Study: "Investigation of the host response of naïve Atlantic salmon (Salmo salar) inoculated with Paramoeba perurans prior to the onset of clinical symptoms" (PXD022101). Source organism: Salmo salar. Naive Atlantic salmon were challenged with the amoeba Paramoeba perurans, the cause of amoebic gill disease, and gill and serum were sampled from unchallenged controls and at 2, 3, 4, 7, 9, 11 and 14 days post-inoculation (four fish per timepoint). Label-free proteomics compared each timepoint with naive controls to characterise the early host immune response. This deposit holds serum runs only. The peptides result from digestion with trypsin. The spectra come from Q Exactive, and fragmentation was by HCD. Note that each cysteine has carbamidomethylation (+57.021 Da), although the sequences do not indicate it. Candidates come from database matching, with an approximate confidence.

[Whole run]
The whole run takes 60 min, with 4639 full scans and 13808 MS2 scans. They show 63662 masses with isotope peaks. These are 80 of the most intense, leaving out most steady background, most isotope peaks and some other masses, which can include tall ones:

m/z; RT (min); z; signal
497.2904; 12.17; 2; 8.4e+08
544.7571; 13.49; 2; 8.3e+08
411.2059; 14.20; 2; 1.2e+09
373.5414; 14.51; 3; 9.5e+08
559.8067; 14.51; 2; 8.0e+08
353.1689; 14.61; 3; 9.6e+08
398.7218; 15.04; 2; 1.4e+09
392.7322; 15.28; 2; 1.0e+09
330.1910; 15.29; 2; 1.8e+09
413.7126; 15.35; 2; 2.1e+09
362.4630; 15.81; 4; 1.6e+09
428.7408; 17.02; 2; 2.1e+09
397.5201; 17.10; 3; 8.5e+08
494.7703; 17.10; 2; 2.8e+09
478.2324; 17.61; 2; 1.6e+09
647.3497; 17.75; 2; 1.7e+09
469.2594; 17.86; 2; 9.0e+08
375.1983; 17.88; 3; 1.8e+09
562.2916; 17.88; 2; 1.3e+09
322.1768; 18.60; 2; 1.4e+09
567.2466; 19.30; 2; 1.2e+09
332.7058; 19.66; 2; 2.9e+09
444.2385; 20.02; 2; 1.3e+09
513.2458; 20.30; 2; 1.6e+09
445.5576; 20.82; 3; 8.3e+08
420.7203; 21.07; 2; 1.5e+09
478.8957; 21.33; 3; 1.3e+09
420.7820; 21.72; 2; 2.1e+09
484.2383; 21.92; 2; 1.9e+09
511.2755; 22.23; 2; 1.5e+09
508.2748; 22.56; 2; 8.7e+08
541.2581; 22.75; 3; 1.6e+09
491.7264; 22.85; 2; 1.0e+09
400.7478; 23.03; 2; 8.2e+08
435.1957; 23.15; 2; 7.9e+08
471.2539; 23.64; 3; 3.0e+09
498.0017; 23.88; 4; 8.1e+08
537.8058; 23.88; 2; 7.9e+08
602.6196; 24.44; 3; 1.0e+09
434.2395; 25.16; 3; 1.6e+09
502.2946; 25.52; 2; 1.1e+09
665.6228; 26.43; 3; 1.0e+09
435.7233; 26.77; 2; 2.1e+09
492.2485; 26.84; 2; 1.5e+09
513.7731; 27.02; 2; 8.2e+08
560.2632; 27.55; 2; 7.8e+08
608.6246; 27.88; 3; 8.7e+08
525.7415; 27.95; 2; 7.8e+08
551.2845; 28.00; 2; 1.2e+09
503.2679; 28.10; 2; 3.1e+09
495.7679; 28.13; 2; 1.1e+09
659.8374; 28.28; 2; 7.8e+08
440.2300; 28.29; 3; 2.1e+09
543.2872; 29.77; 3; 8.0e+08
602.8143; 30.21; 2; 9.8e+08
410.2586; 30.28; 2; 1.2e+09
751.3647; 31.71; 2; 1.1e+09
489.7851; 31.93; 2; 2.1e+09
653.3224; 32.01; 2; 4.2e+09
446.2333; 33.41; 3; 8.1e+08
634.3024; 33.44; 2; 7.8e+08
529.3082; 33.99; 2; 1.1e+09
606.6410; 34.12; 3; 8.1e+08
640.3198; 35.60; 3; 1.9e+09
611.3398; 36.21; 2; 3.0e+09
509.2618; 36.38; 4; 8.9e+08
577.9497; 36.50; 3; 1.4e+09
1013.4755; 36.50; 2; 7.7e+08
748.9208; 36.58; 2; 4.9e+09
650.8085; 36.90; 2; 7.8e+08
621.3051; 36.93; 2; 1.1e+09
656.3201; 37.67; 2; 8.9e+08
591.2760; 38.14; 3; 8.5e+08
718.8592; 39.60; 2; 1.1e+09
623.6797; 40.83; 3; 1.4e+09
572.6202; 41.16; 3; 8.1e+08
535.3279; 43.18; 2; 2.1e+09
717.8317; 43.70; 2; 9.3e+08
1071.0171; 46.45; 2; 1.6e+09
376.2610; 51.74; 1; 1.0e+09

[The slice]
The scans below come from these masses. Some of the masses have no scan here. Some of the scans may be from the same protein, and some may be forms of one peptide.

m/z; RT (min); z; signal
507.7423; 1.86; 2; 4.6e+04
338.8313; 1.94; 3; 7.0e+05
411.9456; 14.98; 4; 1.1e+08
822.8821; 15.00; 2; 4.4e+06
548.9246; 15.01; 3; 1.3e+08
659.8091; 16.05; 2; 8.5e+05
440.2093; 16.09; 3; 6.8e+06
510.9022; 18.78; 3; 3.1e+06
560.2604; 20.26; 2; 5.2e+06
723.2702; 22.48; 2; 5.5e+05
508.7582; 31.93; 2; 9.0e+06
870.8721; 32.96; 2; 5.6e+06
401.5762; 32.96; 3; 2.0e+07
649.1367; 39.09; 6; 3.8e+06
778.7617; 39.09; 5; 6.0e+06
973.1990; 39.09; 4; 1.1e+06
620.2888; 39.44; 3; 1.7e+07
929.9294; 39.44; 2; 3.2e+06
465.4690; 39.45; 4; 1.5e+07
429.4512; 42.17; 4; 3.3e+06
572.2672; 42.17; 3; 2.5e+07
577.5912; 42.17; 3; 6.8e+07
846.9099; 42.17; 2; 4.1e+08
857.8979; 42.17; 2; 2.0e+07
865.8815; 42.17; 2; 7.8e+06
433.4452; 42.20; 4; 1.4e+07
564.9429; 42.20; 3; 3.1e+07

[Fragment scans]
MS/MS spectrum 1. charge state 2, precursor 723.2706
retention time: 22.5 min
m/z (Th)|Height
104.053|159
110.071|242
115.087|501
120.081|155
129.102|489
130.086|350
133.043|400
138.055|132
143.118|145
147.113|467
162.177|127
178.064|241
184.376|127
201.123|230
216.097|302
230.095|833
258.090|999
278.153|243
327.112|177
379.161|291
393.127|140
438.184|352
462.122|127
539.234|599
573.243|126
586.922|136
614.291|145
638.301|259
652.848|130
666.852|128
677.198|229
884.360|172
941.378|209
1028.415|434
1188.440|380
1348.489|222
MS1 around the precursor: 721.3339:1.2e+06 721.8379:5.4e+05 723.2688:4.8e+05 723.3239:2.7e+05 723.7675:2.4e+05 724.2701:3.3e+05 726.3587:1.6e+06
What it could be:
- PCCSGDMVTCMK (99%)
From: Albumin 2 (alb2, Q03156) (or a close relative)
Matched peaks: 104.053 = Imm-M | 129.102 = y1-H2O | 130.086 = y1-NH3 | 133.043 = Imm-C(cam) | 147.113 = y1 | 201.123 = VT internal | 230.095 = a2 | 258.090 = b2 | 278.153 = y2 | 393.127 = TCM internal | 438.184 = y3 | 539.234 = y4 | 638.301 = y5 | 677.198 = b6 | 884.360 = y7 | 941.378 = y8 | 1028.415 = y9 | 1188.440 = y10 | 1348.489 = y11

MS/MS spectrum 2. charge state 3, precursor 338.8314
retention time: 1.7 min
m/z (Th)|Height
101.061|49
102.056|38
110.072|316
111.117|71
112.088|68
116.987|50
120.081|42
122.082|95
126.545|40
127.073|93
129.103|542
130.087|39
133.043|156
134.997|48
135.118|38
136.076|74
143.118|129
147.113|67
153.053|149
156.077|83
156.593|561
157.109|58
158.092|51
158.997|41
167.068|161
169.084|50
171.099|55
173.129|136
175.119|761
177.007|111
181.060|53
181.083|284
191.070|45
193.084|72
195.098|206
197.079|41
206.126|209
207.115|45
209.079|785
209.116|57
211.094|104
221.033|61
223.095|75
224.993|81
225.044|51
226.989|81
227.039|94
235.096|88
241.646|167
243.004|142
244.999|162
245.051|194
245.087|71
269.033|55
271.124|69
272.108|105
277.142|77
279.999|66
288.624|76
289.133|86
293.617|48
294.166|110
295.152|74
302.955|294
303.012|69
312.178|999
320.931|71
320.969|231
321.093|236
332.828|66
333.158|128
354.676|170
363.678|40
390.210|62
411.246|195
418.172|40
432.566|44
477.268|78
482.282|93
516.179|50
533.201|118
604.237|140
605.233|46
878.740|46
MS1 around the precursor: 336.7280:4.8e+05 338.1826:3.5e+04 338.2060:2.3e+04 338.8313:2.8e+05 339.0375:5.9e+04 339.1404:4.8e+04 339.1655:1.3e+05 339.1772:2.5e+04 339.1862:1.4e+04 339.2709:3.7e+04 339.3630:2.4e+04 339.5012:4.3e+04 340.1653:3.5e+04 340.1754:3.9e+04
What it could be:
- CKEDAVHR (95%)
From: Albumin 2 (alb2, Q03156) (or a close relative)
Matched peaks: 102.056 = Imm-E | 110.072 = Imm-H | 112.088 = Imm-R-NH3 | 133.043 = a1 | 156.593 = y2^2 | 157.109 = y1-H2O | 158.092 = y1-NH3 | 175.119 = y1 | 206.126 = y3^2 | 241.646 = y4^2 | 271.124 = b2-H2O | 272.108 = b2-NH3 | 289.133 = b2 | 293.617 = b5-H2O^2 | 294.166 = y2-H2O | 295.152 = y2-NH3 | 312.178 = y2 | 332.828 = parent-H2O^3 | 333.158 = parent-NH3^3 | 354.676 = y6-H2O^2 | 363.678 = y6^2 | 411.246 = y3 | 418.172 = b3 | 482.282 = y4 | 516.179 = b4-NH3 | 533.201 = b4 | 604.237 = b5

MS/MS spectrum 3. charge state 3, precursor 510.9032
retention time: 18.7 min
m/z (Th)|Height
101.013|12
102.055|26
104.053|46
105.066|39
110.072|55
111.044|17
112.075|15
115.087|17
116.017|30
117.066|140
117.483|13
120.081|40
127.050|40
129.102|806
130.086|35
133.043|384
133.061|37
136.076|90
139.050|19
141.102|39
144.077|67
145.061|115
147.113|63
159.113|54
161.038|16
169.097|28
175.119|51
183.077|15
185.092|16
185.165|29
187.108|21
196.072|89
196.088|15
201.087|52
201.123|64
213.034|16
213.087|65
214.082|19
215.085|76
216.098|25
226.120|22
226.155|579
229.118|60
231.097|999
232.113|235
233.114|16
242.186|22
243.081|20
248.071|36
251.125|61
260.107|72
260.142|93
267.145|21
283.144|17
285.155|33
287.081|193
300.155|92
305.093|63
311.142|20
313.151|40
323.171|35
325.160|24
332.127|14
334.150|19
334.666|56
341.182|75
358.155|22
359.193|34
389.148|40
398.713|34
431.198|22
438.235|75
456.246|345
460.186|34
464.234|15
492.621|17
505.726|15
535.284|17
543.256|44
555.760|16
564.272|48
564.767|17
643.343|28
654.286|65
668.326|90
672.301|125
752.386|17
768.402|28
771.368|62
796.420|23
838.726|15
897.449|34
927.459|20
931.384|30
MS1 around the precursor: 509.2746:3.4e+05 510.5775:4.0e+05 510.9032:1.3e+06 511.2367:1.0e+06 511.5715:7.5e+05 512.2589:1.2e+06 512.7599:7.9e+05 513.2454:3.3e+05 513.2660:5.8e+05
What it could be:
- GSCVEAMKPDPKPD (99%)
From: Albumin 2 (alb2, Q03156) (or a close relative)
Matched peaks: 102.055 = Imm-E | 104.053 = Imm-M | 117.066 = a2 | 127.050 = b2-H2O | 133.043 = Imm-C(cam) | 145.061 = b2 | 213.087 = y2-H2O | 231.097 = y2 | 287.081 = b3-H2O | 300.155 = VEA internal | 305.093 = b3 | 332.127 = EAM internal | 334.666 = y6^2 | 341.182 = y3-H2O | 359.193 = y3 | 389.148 = CVE internal | 398.713 = y7^2 | 431.198 = VEAM internal | 438.235 = y4-H2O | 456.246 = y4 | 460.186 = CVEA internal | 464.234 = y8^2 | 535.284 = PDPKP internal | 555.760 = y10-NH3^2 | 564.272 = y10^2 | 668.326 = y6 | 796.420 = y7 | 927.459 = y8

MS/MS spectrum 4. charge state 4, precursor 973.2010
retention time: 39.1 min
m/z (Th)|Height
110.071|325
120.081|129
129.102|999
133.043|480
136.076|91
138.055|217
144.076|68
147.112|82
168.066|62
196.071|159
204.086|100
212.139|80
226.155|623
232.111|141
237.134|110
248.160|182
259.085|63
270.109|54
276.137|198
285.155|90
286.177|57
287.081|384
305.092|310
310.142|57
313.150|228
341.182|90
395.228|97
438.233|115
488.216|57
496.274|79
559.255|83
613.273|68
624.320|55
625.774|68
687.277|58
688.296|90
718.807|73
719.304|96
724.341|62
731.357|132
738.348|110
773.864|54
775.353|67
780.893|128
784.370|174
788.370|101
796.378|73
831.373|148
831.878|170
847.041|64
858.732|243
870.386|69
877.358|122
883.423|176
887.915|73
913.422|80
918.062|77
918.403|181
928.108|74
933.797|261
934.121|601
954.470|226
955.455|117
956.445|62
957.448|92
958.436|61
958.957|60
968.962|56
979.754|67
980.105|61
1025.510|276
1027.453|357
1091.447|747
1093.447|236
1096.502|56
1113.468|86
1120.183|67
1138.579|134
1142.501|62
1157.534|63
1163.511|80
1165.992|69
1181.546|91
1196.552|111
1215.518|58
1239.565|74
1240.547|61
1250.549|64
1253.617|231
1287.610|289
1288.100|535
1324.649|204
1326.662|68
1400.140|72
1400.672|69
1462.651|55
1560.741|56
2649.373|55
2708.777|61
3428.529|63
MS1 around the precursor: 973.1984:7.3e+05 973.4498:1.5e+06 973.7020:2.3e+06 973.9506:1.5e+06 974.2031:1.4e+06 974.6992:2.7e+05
What it could be:
- GSCVEAM[Oxidation]KPDPKPDGLSEHYDVHADIAAVCQTFTK (99%)
From: Albumin 2 (alb2, Q03156)
Matched peaks: 110.071 = Imm-H | 120.081 = Imm-F | 129.102 = y1-H2O | 133.043 = Imm-C(cam) | 136.076 = Imm-Y | 147.112 = y1 | 248.160 = y2 | 270.109 = PDG internal | 287.081 = b3-H2O | 305.092 = b3 | 341.182 = KPD internal | 395.228 = y3 | 438.233 = KPDP internal | 488.216 = M[Oxidation]KPD internal | 496.274 = y4 | 687.277 = b7-CH4SO | 731.357 = y13^2 | 780.893 = y14^2 | 784.370 = y6 | 858.732 = y23^3 | 883.423 = y7 | 918.062 = b25^3 | 918.403 = b25^3+i | 933.797 = y25^3 | 954.470 = y8 | 1025.510 = y9 | 1027.453 = b10-CH4SO | 1091.447 = b10 | 1096.502 = y19^2 | 1138.579 = y10 | 1181.546 = y21^2 | 1253.617 = y11 | 1287.610 = y23^2 | 1324.649 = y12

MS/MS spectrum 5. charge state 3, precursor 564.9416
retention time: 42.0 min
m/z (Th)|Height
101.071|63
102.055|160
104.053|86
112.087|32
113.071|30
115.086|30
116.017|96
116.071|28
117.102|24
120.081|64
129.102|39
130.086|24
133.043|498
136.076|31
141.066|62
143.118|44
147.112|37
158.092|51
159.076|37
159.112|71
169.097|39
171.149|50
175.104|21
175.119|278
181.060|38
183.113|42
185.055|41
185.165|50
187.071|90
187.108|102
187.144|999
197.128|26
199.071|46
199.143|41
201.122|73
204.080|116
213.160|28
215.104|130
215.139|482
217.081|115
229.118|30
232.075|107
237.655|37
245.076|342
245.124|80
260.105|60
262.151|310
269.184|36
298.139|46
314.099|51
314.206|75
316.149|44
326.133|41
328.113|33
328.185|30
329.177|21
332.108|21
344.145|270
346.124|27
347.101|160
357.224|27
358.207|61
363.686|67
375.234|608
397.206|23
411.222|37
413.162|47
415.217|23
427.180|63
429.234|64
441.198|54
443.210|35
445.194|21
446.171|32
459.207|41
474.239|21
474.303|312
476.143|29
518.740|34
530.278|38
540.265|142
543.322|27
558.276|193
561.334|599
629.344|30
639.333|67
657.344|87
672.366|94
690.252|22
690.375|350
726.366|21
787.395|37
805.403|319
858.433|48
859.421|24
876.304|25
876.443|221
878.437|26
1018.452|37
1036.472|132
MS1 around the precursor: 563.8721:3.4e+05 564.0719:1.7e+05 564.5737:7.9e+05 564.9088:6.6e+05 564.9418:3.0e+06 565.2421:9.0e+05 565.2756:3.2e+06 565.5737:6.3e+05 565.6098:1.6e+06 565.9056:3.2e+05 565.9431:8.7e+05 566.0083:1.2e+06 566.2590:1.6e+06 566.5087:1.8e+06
What it could be:
- TLVDEVCADESVLSR (99%)
From: Albumin 2 (alb2, Q03156) (or a close relative)
Matched peaks: 102.055 = Imm-E | 112.087 = Imm-R-NH3 | 133.043 = Imm-C(cam) | 158.092 = y1-NH3 | 159.076 = AD-CO internal | 159.112 = SV-CO internal | 169.097 = SV-H2O internal | 175.119 = y1 | 183.113 = LS-H2O internal | 185.165 = LV-CO internal | 187.071 = AD internal | 187.108 = SV internal | 187.144 = a2 | 197.128 = b2-H2O | 199.071 = ES-H2O internal | 201.122 = LS internal | 204.080 = CA-CO internal | 213.160 = LV internal | 215.104 = VD internal | 215.139 = b2 | 217.081 = ES internal | 229.118 = EV internal | 232.075 = CA internal | 237.655 = y4^2 | 245.076 = DE internal | 245.124 = y2-NH3 | 260.105 = VC internal | 262.151 = y2 | 298.139 = ESV-H2O internal | 314.099 = DES-H2O internal | 314.206 = b3 | 316.149 = ESV internal | 326.133 = VDE-H2O internal | 328.185 = LVD internal | 332.108 = DES internal | 344.145 = VDE internal | 347.101 = CAD internal | 357.224 = y3-H2O | 358.207 = y3-NH3 | 375.234 = y3 | 411.222 = b4-H2O | 429.234 = b4 | 443.210 = VDEV internal | 446.171 = VCAD internal | 474.303 = y4 | 476.143 = CADE internal | 518.740 = y9^2 | 530.278 = a5 | 540.265 = b5-H2O | 543.322 = y5-H2O | 558.276 = b5 | 561.334 = y5 | 639.333 = b6-H2O | 657.344 = b6 | 672.366 = y6-H2O | 690.375 = y6 | 787.395 = y7-H2O | 805.403 = y7 | 858.433 = y8-H2O | 859.421 = y8-NH3 | 876.443 = y8 | 1018.452 = y9-H2O | 1036.472 = y9

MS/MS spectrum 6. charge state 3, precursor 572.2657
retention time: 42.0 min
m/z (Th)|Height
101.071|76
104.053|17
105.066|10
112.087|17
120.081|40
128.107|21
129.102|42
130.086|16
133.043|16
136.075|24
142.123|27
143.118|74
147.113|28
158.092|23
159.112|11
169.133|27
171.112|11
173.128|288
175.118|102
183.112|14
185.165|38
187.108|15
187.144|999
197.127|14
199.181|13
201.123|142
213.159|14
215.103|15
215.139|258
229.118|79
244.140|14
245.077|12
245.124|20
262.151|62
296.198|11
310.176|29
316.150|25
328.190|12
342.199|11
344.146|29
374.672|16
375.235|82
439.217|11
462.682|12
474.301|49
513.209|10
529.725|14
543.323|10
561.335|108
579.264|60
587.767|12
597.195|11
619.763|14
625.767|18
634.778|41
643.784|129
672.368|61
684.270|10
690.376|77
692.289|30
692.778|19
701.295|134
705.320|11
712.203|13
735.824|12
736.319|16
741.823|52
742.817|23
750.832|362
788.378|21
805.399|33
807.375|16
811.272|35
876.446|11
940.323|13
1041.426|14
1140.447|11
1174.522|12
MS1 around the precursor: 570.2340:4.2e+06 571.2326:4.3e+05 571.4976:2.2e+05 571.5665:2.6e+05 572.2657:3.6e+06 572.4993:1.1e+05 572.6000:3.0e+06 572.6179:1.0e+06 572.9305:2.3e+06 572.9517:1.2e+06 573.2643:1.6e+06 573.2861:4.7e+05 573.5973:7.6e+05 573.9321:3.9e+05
Compared with scan 5, this peptide measures about 21.97 Da heavier. The peaks in common include that scan's y1, y2, y3, y4, y5, y6, y7 and y8.
What it could be:
- TLVDEVCADESVLSR with a sodium ion in place of a proton (+21.982 Da) (unlocalised) (90%)
From: Albumin 2 (alb2, Q03156) (or a close relative)
Matched peaks: 112.087 = Imm-R-NH3 | 133.043 = Imm-C(cam) | 158.092 = y1-NH3 | 159.112 = SV-CO internal | 173.128 = LS-CO internal | 175.118 = y1 | 183.112 = LS-H2O internal | 185.165 = LV-CO internal | 187.108 = SV internal | 187.144 = a2 | 197.127 = b2-H2O | 201.123 = LS internal | 213.159 = LV internal | 215.103 = VD internal | 215.139 = b2 | 244.140 = y2-H2O | 245.077 = DE internal | 245.124 = y2-NH3 | 262.151 = y2 | 296.198 = b3-H2O | 316.150 = ESV internal | 375.235 = y3 | 474.301 = y4 | 543.323 = y5-H2O | 561.335 = y5 | 634.778 = y11-H2O^2 | 643.784 = y11^2 | 672.368 = y6-H2O | 690.376 = y6 | 692.289 = y12-H2O^2 | 701.295 = y12^2 | 741.823 = y13-H2O^2 | 750.832 = y13^2 | 788.378 = y7-NH3 | 805.399 = y7 | 807.375 = y14^2 | 876.446 = y8

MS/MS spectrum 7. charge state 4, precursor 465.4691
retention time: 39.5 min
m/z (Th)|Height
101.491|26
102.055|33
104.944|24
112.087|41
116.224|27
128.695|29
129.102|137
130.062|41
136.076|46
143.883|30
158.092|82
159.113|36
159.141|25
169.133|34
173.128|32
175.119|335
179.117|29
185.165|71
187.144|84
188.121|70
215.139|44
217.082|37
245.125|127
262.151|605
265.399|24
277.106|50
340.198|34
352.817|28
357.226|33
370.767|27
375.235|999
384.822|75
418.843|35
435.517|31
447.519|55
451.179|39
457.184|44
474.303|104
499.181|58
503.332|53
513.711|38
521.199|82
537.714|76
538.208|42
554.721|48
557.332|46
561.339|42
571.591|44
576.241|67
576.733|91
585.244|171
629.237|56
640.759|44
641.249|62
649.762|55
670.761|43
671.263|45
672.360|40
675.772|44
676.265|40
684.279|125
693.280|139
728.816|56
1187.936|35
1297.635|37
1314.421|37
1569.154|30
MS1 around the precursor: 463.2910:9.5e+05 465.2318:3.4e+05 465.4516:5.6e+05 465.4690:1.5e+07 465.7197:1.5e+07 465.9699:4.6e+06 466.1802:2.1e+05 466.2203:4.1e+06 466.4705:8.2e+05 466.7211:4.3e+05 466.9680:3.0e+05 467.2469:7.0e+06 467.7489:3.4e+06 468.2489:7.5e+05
Relative to scan 5, the neutral mass is about 166.04 Da heavier. Recurring here: scan 5's y1, y2, y3, y4 and y5.
What it could be:
- KTLVDEVCADESVLSR and a calcium ion in place of two protons (+37.947 Da), position not fixed by the fragments (90%)
From: Albumin 2 (alb2, Q03156) (or a close relative)
Matched peaks: 102.055 = Imm-E | 112.087 = Imm-R-NH3 | 158.092 = y1-NH3 | 175.119 = y1 | 179.117 = y3-H2O^2 | 187.144 = TL-CO internal | 188.121 = y3^2 | 215.139 = TL internal | 217.082 = ES internal | 245.125 = y2-NH3 | 262.151 = y2 | 357.226 = y3-H2O | 375.235 = y3 | 474.303 = y4 | 537.714 = y9^2 | 557.332 = b5 | 561.339 = y5 | 576.241 = b10-H2O^2 | 576.733 = b10-NH3^2 | 585.244 = b10^2 | 640.759 = b11-H2O^2 | 641.249 = b11-NH3^2 | 649.762 = b11^2 | 672.360 = y6-H2O | 684.279 = b12-H2O^2 | 693.280 = b12^2

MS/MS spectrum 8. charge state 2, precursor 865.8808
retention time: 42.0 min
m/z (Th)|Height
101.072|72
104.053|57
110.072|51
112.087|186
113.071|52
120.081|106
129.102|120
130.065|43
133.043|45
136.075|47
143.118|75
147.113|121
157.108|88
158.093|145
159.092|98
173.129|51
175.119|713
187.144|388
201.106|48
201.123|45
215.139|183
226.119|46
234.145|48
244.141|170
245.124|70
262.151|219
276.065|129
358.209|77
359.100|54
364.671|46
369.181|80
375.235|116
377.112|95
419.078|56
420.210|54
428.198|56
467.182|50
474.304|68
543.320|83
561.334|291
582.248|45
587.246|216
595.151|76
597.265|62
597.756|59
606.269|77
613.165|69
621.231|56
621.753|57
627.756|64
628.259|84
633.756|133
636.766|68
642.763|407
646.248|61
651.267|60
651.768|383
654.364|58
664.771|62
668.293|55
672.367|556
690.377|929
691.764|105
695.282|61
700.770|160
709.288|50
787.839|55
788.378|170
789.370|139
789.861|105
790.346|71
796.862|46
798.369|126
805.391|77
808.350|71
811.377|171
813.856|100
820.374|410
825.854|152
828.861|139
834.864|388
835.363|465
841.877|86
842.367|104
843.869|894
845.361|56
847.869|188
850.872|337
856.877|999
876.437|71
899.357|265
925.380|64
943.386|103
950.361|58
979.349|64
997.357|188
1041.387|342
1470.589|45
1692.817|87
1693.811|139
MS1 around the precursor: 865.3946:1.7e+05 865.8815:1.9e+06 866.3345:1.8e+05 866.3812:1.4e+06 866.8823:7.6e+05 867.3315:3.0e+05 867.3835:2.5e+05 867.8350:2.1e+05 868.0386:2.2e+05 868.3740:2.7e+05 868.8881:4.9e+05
Compared with scan 5, this peptide measures about 37.94 Da heavier. Shared peaks include scan 5's b2, y1, y2, y3, y4, y5, y6 and y8. Moved by the same mass: that scan's b4 to 467.182.
What it could be:
- TLVDEVCADESVLSR + a calcium ion in place of two protons (+37.947 Da) (site open) (90%)
From: Albumin 2 (alb2, Q03156) (or a close relative)
Matched peaks: 112.087 = Imm-R-NH3 | 133.043 = Imm-C(cam) | 157.108 = y1-H2O | 158.093 = y1-NH3 | 175.119 = y1 | 187.144 = a2 | 215.139 = b2 | 244.141 = y2-H2O | 245.124 = y2-NH3 | 262.151 = y2 | 358.209 = y3-NH3 | 375.235 = y3 | 467.182 = b4 | 474.304 = y4 | 543.320 = y5-H2O | 561.334 = y5 | 672.367 = y6-H2O | 690.377 = y6 | 700.770 = y12-NH3^2 | 709.288 = y12^2 | 788.378 = y7-NH3 | 856.877 = parent-H2O^2 | 876.437 = y8 | 1041.387 = b9

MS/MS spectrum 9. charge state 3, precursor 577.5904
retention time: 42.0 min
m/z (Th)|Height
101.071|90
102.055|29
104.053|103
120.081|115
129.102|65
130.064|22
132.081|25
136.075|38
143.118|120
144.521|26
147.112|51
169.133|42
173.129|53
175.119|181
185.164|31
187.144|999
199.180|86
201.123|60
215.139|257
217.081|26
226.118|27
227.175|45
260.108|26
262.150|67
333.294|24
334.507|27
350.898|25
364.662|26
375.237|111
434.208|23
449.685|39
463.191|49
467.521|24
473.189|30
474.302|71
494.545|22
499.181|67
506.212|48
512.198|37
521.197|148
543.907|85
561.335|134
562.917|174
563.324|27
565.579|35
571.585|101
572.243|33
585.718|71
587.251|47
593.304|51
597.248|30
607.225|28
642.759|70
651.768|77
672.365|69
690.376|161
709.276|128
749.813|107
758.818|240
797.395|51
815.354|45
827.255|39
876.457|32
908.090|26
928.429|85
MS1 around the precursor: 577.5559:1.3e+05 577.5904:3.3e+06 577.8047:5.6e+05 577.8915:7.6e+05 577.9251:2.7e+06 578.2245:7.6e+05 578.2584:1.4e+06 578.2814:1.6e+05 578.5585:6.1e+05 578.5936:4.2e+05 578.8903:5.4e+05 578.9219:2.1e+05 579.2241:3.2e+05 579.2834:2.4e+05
Same neutral mass as scan 8, at another charge and at about the same time. A modification may sit on another residue here, which would move the fragments between the two sites. Recurring here: that scan's b2, y1, y2, y3, y4, y5, y6 and y12^2.
What it could be:
- TLVDEVCADESVLSR + a calcium ion in place of two protons (+37.947 Da) (site open) (90%)
From: Albumin 2 (alb2, Q03156) (or a close relative)
Matched peaks: 102.055 = Imm-E | 173.129 = LS-CO internal | 175.119 = y1 | 187.144 = a2 | 201.123 = LS internal | 215.139 = b2 | 217.081 = ES internal | 260.108 = VC internal | 262.150 = y2 | 375.237 = y3 | 473.189 = y12^3 | 474.302 = y4 | 506.212 = y13^3 | 543.907 = y14^3 | 561.335 = y5 | 571.585 = parent-H2O^3 | 587.251 = y10^2 | 642.759 = y11-H2O^2 | 651.768 = y11^2 | 672.365 = y6-H2O | 690.376 = y6 | 709.276 = y12^2 | 749.813 = y13-H2O^2 | 758.818 = y13^2 | 815.354 = y14^2

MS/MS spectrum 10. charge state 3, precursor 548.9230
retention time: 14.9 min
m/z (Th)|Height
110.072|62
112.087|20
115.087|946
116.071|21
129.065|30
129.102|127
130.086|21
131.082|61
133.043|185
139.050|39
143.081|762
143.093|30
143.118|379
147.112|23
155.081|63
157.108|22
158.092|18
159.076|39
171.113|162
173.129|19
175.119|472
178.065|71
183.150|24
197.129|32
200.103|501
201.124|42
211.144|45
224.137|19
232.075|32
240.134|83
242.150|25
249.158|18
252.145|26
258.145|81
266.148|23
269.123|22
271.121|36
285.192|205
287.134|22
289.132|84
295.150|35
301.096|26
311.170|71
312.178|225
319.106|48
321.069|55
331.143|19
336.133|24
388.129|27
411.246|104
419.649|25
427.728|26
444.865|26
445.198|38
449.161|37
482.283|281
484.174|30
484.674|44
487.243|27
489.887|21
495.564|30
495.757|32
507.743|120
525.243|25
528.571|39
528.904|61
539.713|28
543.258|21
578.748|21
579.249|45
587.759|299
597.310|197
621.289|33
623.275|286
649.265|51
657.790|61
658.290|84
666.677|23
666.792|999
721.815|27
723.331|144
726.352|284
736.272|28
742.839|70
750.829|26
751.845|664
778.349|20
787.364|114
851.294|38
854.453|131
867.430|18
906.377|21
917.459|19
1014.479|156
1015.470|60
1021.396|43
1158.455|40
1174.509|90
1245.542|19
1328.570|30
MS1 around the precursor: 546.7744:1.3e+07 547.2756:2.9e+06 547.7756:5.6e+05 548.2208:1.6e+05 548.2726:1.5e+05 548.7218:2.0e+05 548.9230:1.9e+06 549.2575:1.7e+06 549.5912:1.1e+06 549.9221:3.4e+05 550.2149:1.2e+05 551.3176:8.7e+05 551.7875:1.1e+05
Compared with scan 2, this peptide measures about 630.27 Da heavier. The peaks in common include that scan's y1, y2, y3 and y4.
What it could be:
- AAGLSACCKEDAVHR (99%)
From: Albumin 2 (alb2, Q03156) (or a close relative)
Matched peaks: 110.072 = Imm-H | 112.087 = Imm-R-NH3 | 115.087 = a2 | 129.065 = AG internal | 131.082 = SA-CO internal | 133.043 = Imm-C(cam) | 143.081 = b2 | 143.118 = GL-CO internal | 157.108 = y1-H2O | 158.092 = y1-NH3 | 159.076 = SA internal | 171.113 = GL internal | 173.129 = LS-CO internal | 175.119 = y1 | 200.103 = b3 | 201.124 = LS internal | 232.075 = AC internal | 240.134 = KE-H2O internal | 242.150 = AGL internal | 258.145 = KE internal | 289.132 = CK internal | 295.150 = y2-NH3 | 301.096 = SAC-H2O internal | 312.178 = y2 | 319.106 = SAC internal | 321.069 = CC internal | 411.246 = y3 | 427.728 = y7^2 | 449.161 = CCK internal | 482.283 = y4 | 507.743 = y8^2 | 525.243 = y14^3 | 578.748 = y9-H2O^2 | 579.249 = y9-NH3^2 | 587.759 = y9^2 | 597.310 = y5 | 623.275 = y10^2 | 657.790 = y11-H2O^2 | 658.290 = b13-H2O^2 | 666.792 = y11^2 | 723.331 = y12^2 | 726.352 = y6 | 742.839 = y13-H2O^2 | 751.845 = y13^2 | 787.364 = y14^2 | 854.453 = y7 | 1014.479 = y8 | 1174.509 = y9 | 1245.542 = y10

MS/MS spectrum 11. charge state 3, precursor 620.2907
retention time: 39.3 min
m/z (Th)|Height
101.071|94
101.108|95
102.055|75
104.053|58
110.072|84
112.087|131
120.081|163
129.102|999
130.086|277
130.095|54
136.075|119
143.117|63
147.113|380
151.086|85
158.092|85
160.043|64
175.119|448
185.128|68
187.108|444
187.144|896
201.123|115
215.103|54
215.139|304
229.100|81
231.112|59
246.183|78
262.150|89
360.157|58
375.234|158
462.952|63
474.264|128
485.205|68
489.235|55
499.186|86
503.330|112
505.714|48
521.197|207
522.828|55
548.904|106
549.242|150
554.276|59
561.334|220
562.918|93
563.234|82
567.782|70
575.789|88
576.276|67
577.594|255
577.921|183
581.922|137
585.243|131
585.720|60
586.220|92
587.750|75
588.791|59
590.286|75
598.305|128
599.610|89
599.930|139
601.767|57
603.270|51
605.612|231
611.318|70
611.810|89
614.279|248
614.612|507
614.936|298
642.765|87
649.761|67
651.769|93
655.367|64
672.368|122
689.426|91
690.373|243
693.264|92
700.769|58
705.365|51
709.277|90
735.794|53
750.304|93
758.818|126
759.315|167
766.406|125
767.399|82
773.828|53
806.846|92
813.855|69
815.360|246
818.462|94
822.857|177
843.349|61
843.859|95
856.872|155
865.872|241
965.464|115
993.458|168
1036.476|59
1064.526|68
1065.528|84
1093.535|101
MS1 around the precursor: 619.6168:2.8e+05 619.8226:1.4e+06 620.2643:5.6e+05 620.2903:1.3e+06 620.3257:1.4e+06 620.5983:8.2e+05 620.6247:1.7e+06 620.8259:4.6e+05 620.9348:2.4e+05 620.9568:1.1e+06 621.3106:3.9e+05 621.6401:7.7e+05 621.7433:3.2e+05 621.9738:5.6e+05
Same neutral mass as scan 7, in a different charge state and at about the same time. A modification may sit on another residue here, which would move the fragments between the two sites. Recurring here: that scan's b10^2, b11^2, y1, y2, y3 and y5.
What it could be:
- KTLVDEVCADESVLSR with a potassium ion in place of a proton (+37.956 Da) (unlocalised) (90%)
From: Albumin 2 (alb2, Q03156) (or a close relative)
Matched peaks: 101.108 = a1 | 102.055 = Imm-E | 112.087 = Imm-R-NH3 | 158.092 = y1-NH3 | 175.119 = y1 | 262.150 = y2 | 375.234 = y3 | 561.334 = y5 | 585.243 = b10^2 | 614.279 = parent-H2O^3 | 614.612 = parent-NH3^3 | 642.765 = y11-H2O^2 | 649.761 = b11^2 | 651.769 = y11^2 | 672.368 = y6-H2O | 690.373 = y6 | 700.769 = y12-NH3^2 | 709.277 = y12^2 | 750.304 = y13-NH3^2 | 758.818 = y13^2 | 759.315 = y13^2+i | 806.846 = y14-NH3^2 | 815.360 = y14^2 | 843.349 = y7 | 856.872 = y15-H2O^2 | 865.872 = y15^2

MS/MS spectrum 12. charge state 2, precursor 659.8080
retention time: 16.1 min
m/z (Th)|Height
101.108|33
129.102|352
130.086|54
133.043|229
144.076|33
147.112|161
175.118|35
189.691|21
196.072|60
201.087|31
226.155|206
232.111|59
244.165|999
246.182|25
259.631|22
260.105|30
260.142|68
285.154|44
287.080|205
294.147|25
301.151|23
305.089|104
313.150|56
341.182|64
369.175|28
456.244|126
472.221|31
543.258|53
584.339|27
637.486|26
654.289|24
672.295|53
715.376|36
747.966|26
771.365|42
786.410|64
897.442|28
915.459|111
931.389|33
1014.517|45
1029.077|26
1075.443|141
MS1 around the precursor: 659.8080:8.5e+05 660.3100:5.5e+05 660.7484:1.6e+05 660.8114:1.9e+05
Relative to scan 3, this peptide measures about 212.09 Da lighter. Recurring here: that scan's b3. Shifted by that mass: scan 3's y4 to 244.165 (y2 here), y6 to 456.244 (y4 here), y7 to 584.339 (y5 here), y8 to 715.376 (y6 here).
What it could be:
- GSCVEAMKPDPK (99%)
From: Albumin 2 (alb2, Q03156) (or a close relative)
Matched peaks: 101.108 = Imm-K | 129.102 = y1-H2O | 130.086 = y1-NH3 | 133.043 = Imm-C(cam) | 147.112 = y1 | 201.087 = EA internal | 226.155 = y2-H2O | 232.111 = CV-CO internal | 244.165 = y2 | 260.105 = CV internal | 260.142 = MK internal | 287.080 = b3-H2O | 305.089 = b3 | 341.182 = y3-H2O | 456.244 = y4 | 472.221 = MKPD internal | 584.339 = y5 | 715.376 = y6 | 786.410 = y7 | 897.442 = y8-H2O | 915.459 = y8 | 1014.517 = y9 | 1075.443 = b10

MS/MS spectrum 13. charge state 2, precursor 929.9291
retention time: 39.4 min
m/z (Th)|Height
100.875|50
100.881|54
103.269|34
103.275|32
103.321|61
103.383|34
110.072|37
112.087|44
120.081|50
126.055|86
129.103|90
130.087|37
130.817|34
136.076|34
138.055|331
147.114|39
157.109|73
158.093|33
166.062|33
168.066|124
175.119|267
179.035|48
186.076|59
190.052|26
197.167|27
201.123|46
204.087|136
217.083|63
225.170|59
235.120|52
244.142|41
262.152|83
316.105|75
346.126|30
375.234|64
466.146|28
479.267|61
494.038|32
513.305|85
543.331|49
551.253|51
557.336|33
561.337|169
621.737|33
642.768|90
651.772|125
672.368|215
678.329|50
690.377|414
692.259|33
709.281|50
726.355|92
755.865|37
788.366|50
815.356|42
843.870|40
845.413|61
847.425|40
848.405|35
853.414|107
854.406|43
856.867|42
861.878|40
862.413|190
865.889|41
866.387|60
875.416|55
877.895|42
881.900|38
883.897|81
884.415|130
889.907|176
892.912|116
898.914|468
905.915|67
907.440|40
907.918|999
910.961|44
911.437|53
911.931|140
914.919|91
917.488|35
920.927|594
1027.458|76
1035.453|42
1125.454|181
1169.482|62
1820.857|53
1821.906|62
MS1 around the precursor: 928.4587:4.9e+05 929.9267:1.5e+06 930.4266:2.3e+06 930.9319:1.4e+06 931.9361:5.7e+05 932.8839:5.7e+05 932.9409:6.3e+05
The same neutral mass as scan 7, at another charge and at about the same time. A modification may sit on another residue here, which would move the fragments between the two sites. Shared peaks include that scan's b5, y1, y2, y3 and y5.
What it could be:
- KTLVDEVCADESVLSR with a calcium ion in place of two protons (+37.947 Da); the site is not settled (90%)
From: Albumin 2 (alb2, Q03156) (or a close relative)
Matched peaks: 112.087 = Imm-R-NH3 | 157.109 = y1-H2O | 158.093 = y1-NH3 | 175.119 = y1 | 244.142 = y2-H2O | 262.152 = y2 | 375.234 = y3 | 543.331 = y5-H2O | 557.336 = b5 | 561.337 = y5 | 642.768 = y11-H2O^2 | 651.772 = y11^2 | 672.368 = y6-H2O | 690.377 = y6 | 709.281 = y12^2 | 788.366 = y7-NH3 | 815.356 = y14^2 | 856.867 = y15-H2O^2 | 865.889 = y15^2 | 866.387 = y15^2+i | 920.927 = parent-H2O^2 | 1169.482 = b10

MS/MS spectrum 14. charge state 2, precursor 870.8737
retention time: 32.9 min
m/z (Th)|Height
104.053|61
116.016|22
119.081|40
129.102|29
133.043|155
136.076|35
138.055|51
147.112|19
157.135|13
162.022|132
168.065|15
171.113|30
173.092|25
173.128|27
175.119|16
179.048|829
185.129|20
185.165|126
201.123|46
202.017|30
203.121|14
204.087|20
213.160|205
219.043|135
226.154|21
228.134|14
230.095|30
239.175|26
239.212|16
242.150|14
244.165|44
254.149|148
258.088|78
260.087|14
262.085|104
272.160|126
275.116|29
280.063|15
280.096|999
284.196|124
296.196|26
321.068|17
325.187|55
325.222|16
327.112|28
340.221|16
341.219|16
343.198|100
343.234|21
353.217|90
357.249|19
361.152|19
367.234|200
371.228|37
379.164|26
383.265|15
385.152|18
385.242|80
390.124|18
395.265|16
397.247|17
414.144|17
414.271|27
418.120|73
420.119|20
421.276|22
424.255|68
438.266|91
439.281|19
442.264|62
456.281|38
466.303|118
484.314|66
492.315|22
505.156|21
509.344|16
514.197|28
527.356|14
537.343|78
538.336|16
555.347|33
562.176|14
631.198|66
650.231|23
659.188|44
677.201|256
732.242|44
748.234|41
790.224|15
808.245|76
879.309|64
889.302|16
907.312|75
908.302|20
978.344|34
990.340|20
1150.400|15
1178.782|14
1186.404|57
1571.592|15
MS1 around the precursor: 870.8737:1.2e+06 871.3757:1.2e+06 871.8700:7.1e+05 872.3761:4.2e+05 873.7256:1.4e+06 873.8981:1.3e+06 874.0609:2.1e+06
What it could be:
- IVATVAPCCSGDMVTC (99%)
From: Albumin 2 (alb2, Q03156) (or a close relative)
Matched peaks: 104.053 = Imm-M | 133.043 = Imm-C(cam) | 171.113 = VA internal | 173.092 = AT internal | 173.128 = TV-CO internal | 179.048 = y1 | 185.165 = a2 | 201.123 = TV internal | 213.160 = b2 | 230.095 = PC-CO internal | 254.149 = VAT-H2O internal | 258.088 = PC internal | 260.087 = SGD internal | 262.085 = y2-H2O | 272.160 = VAT internal | 280.096 = y2 | 284.196 = b3 | 321.068 = CC internal | 343.198 = ATVA internal | 357.249 = a4 | 361.152 = y3-H2O | 367.234 = b4-H2O | 371.228 = VATV internal | 379.164 = y3 | 385.242 = b4 | 418.120 = PCC internal | 420.119 = CSGD internal | 466.303 = b5-H2O | 484.314 = b5 | 505.156 = PCCS internal | 527.356 = a6 | 537.343 = b6-H2O | 555.347 = b6 | 562.176 = PCCSG internal | 677.201 = PCCSGD internal | 1186.404 = y10

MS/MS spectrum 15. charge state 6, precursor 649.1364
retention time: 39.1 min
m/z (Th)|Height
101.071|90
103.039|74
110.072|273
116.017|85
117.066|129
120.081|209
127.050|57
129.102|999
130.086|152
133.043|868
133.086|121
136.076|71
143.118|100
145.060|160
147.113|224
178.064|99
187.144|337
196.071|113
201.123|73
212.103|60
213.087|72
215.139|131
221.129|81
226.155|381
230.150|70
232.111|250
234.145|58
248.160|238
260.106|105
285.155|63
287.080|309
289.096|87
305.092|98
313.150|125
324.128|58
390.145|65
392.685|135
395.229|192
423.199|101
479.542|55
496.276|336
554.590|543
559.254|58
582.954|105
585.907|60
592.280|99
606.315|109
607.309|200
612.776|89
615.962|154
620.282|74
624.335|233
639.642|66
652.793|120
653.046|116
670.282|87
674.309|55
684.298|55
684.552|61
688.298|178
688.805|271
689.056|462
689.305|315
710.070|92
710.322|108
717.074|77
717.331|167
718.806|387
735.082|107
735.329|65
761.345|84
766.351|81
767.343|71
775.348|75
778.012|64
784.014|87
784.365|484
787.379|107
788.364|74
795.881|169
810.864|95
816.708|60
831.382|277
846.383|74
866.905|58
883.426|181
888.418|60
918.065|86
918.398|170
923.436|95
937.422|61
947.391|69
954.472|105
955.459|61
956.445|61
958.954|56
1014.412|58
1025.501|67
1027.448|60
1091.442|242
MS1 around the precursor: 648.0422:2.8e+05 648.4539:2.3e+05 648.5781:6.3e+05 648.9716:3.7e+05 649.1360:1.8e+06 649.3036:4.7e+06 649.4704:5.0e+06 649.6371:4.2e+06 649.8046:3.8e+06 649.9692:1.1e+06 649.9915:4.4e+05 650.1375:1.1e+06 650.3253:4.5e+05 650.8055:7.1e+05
The same neutral mass as scan 4, in a different charge state and at about the same time. Shared peaks include scan 4's y1, y2, y3, y4, y6, y7, y8 and y9.
What it could be:
- GSCVEAM[Oxidation]KPDPKPDGLSEHYDVHADIAAVCQTFTK (90%)
From: Albumin 2 (alb2, Q03156)
Matched peaks: 101.071 = Imm-Q | 110.072 = Imm-H | 117.066 = a2 | 120.081 = Imm-F | 127.050 = b2-H2O | 129.102 = y1-H2O | 130.086 = y1-NH3 | 133.043 = Imm-C(cam) | 136.076 = Imm-Y | 145.060 = b2 | 147.113 = y1 | 230.150 = y2-H2O | 248.160 = y2 | 287.080 = b3-H2O | 305.092 = b3 | 324.128 = HAD internal | 390.145 = CQT internal | 392.685 = y6^2 | 395.229 = y3 | 423.199 = DVHA internal | 496.276 = y4 | 607.309 = y5-NH3 | 624.335 = y5 | 766.351 = y6-H2O | 767.343 = y6-NH3 | 784.365 = y6 | 883.426 = y7 | 918.065 = b25^3 | 918.398 = b25^3+i | 954.472 = y8 | 1025.501 = y9 | 1027.448 = b10-CH4SO | 1091.442 = b10

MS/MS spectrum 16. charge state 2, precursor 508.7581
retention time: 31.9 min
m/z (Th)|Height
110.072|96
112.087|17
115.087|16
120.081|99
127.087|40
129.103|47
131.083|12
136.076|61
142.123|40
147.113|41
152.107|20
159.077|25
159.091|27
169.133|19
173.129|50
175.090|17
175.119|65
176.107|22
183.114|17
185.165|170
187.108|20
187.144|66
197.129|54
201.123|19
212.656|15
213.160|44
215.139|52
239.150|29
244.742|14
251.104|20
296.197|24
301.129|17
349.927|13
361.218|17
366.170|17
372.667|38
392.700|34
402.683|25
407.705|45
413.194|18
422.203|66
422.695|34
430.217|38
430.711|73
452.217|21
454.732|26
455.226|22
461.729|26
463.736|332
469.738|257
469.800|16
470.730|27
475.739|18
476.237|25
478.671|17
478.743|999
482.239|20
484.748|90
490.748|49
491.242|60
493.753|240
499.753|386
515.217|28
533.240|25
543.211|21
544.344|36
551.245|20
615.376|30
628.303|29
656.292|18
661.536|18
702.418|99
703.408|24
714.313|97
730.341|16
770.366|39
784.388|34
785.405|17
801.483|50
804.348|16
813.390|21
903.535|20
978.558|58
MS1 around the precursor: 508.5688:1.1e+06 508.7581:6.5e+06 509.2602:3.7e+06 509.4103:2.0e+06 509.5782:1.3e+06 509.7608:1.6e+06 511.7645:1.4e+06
What it could be:
- LVYEISVR, carrying a calcium ion in place of two protons (+37.947 Da) at an undetermined site (30%)
- none of these (70%)
From: Albumin 2 (alb2, Q03156) (or a close relative), if the peptide is right
Matched peaks: 112.087 = Imm-R-NH3 | 136.076 = Imm-Y | 175.119 = y1 | 185.165 = a2 | 213.160 = b2 | 361.218 = y3 | 402.683 = y6^2 | 452.217 = y7^2 | 499.753 = parent-H2O^2 | 515.217 = a4 | 543.211 = b4 | 628.303 = a5 | 656.292 = b5 | 804.348 = y6

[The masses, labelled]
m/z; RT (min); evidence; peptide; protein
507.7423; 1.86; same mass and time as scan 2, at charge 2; CKEDAVHR; alb2 (or a close relative)
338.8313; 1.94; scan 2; CKEDAVHR; alb2 (or a close relative)
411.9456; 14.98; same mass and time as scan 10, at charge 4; AAGLSACCKEDAVHR; alb2 (or a close relative)
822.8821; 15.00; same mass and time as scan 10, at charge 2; AAGLSACCKEDAVHR; alb2 (or a close relative)
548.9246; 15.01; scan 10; AAGLSACCKEDAVHR; alb2 (or a close relative)
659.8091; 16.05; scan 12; GSCVEAMKPDPK; alb2 (or a close relative)
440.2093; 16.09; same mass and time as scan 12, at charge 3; GSCVEAMKPDPK; alb2 (or a close relative)
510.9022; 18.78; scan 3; GSCVEAMKPDPKPD; alb2 (or a close relative)
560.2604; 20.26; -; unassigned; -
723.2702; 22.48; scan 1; PCCSGDMVTCMK; alb2 (or a close relative)
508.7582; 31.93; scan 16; LVYEISVR and a calcium ion in place of two protons (+37.947 Da), position not fixed by the fragments (only a guess); alb2 (or a close relative), if the peptide is right
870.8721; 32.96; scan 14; IVATVAPCCSGDMVTC; alb2 (or a close relative)
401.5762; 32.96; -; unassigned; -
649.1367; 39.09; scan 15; GSCVEAM[Oxidation]KPDPKPDGLSEHYDVHADIAAVCQTFTK; alb2
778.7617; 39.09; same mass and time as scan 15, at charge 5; GSCVEAM[Oxidation]KPDPKPDGLSEHYDVHADIAAVCQTFTK; alb2
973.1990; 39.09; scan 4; GSCVEAM[Oxidation]KPDPKPDGLSEHYDVHADIAAVCQTFTK; alb2
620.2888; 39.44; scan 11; KTLVDEVCADESVLSR + a potassium ion in place of a proton (+37.956 Da) (site open); alb2 (or a close relative)
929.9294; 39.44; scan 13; KTLVDEVCADESVLSR and a calcium ion in place of two protons (+37.947 Da), position not fixed by the fragments; alb2 (or a close relative)
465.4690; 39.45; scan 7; KTLVDEVCADESVLSR with a calcium ion in place of two protons (+37.947 Da) (unlocalised); alb2 (or a close relative)
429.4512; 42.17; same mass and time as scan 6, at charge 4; TLVDEVCADESVLSR with a sodium ion in place of a proton (+21.982 Da); the site is not settled; alb2 (or a close relative)
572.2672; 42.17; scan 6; TLVDEVCADESVLSR plus a sodium ion in place of a proton (+21.982 Da), site not determined; alb2 (or a close relative)
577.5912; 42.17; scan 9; TLVDEVCADESVLSR with a calcium ion in place of two protons (+37.947 Da); the site is not settled; alb2 (or a close relative)
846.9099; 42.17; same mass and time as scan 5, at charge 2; TLVDEVCADESVLSR; alb2 (or a close relative)
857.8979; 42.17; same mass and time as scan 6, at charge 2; TLVDEVCADESVLSR + a sodium ion in place of a proton (+21.982 Da) (site open); alb2 (or a close relative)
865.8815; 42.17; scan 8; TLVDEVCADESVLSR + a calcium ion in place of two protons (+37.947 Da) (site open); alb2 (or a close relative)
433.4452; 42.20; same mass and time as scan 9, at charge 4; TLVDEVCADESVLSR with a calcium ion in place of two protons (+37.947 Da); the site is not settled; alb2 (or a close relative)
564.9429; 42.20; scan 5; TLVDEVCADESVLSR; alb2 (or a close relative)

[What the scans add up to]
- Scans 1, 2, 3, 4, 5, 6, 7, 8, 9, 10, 11, 12, 13, 14 and 15: 9 peptides of Albumin 2 (alb2, Q03156). These scans cover residues 256-273 and 276-341 of its 608 residues. 8 of the peptides could also come from a close relative. Scan 16 may belong here too.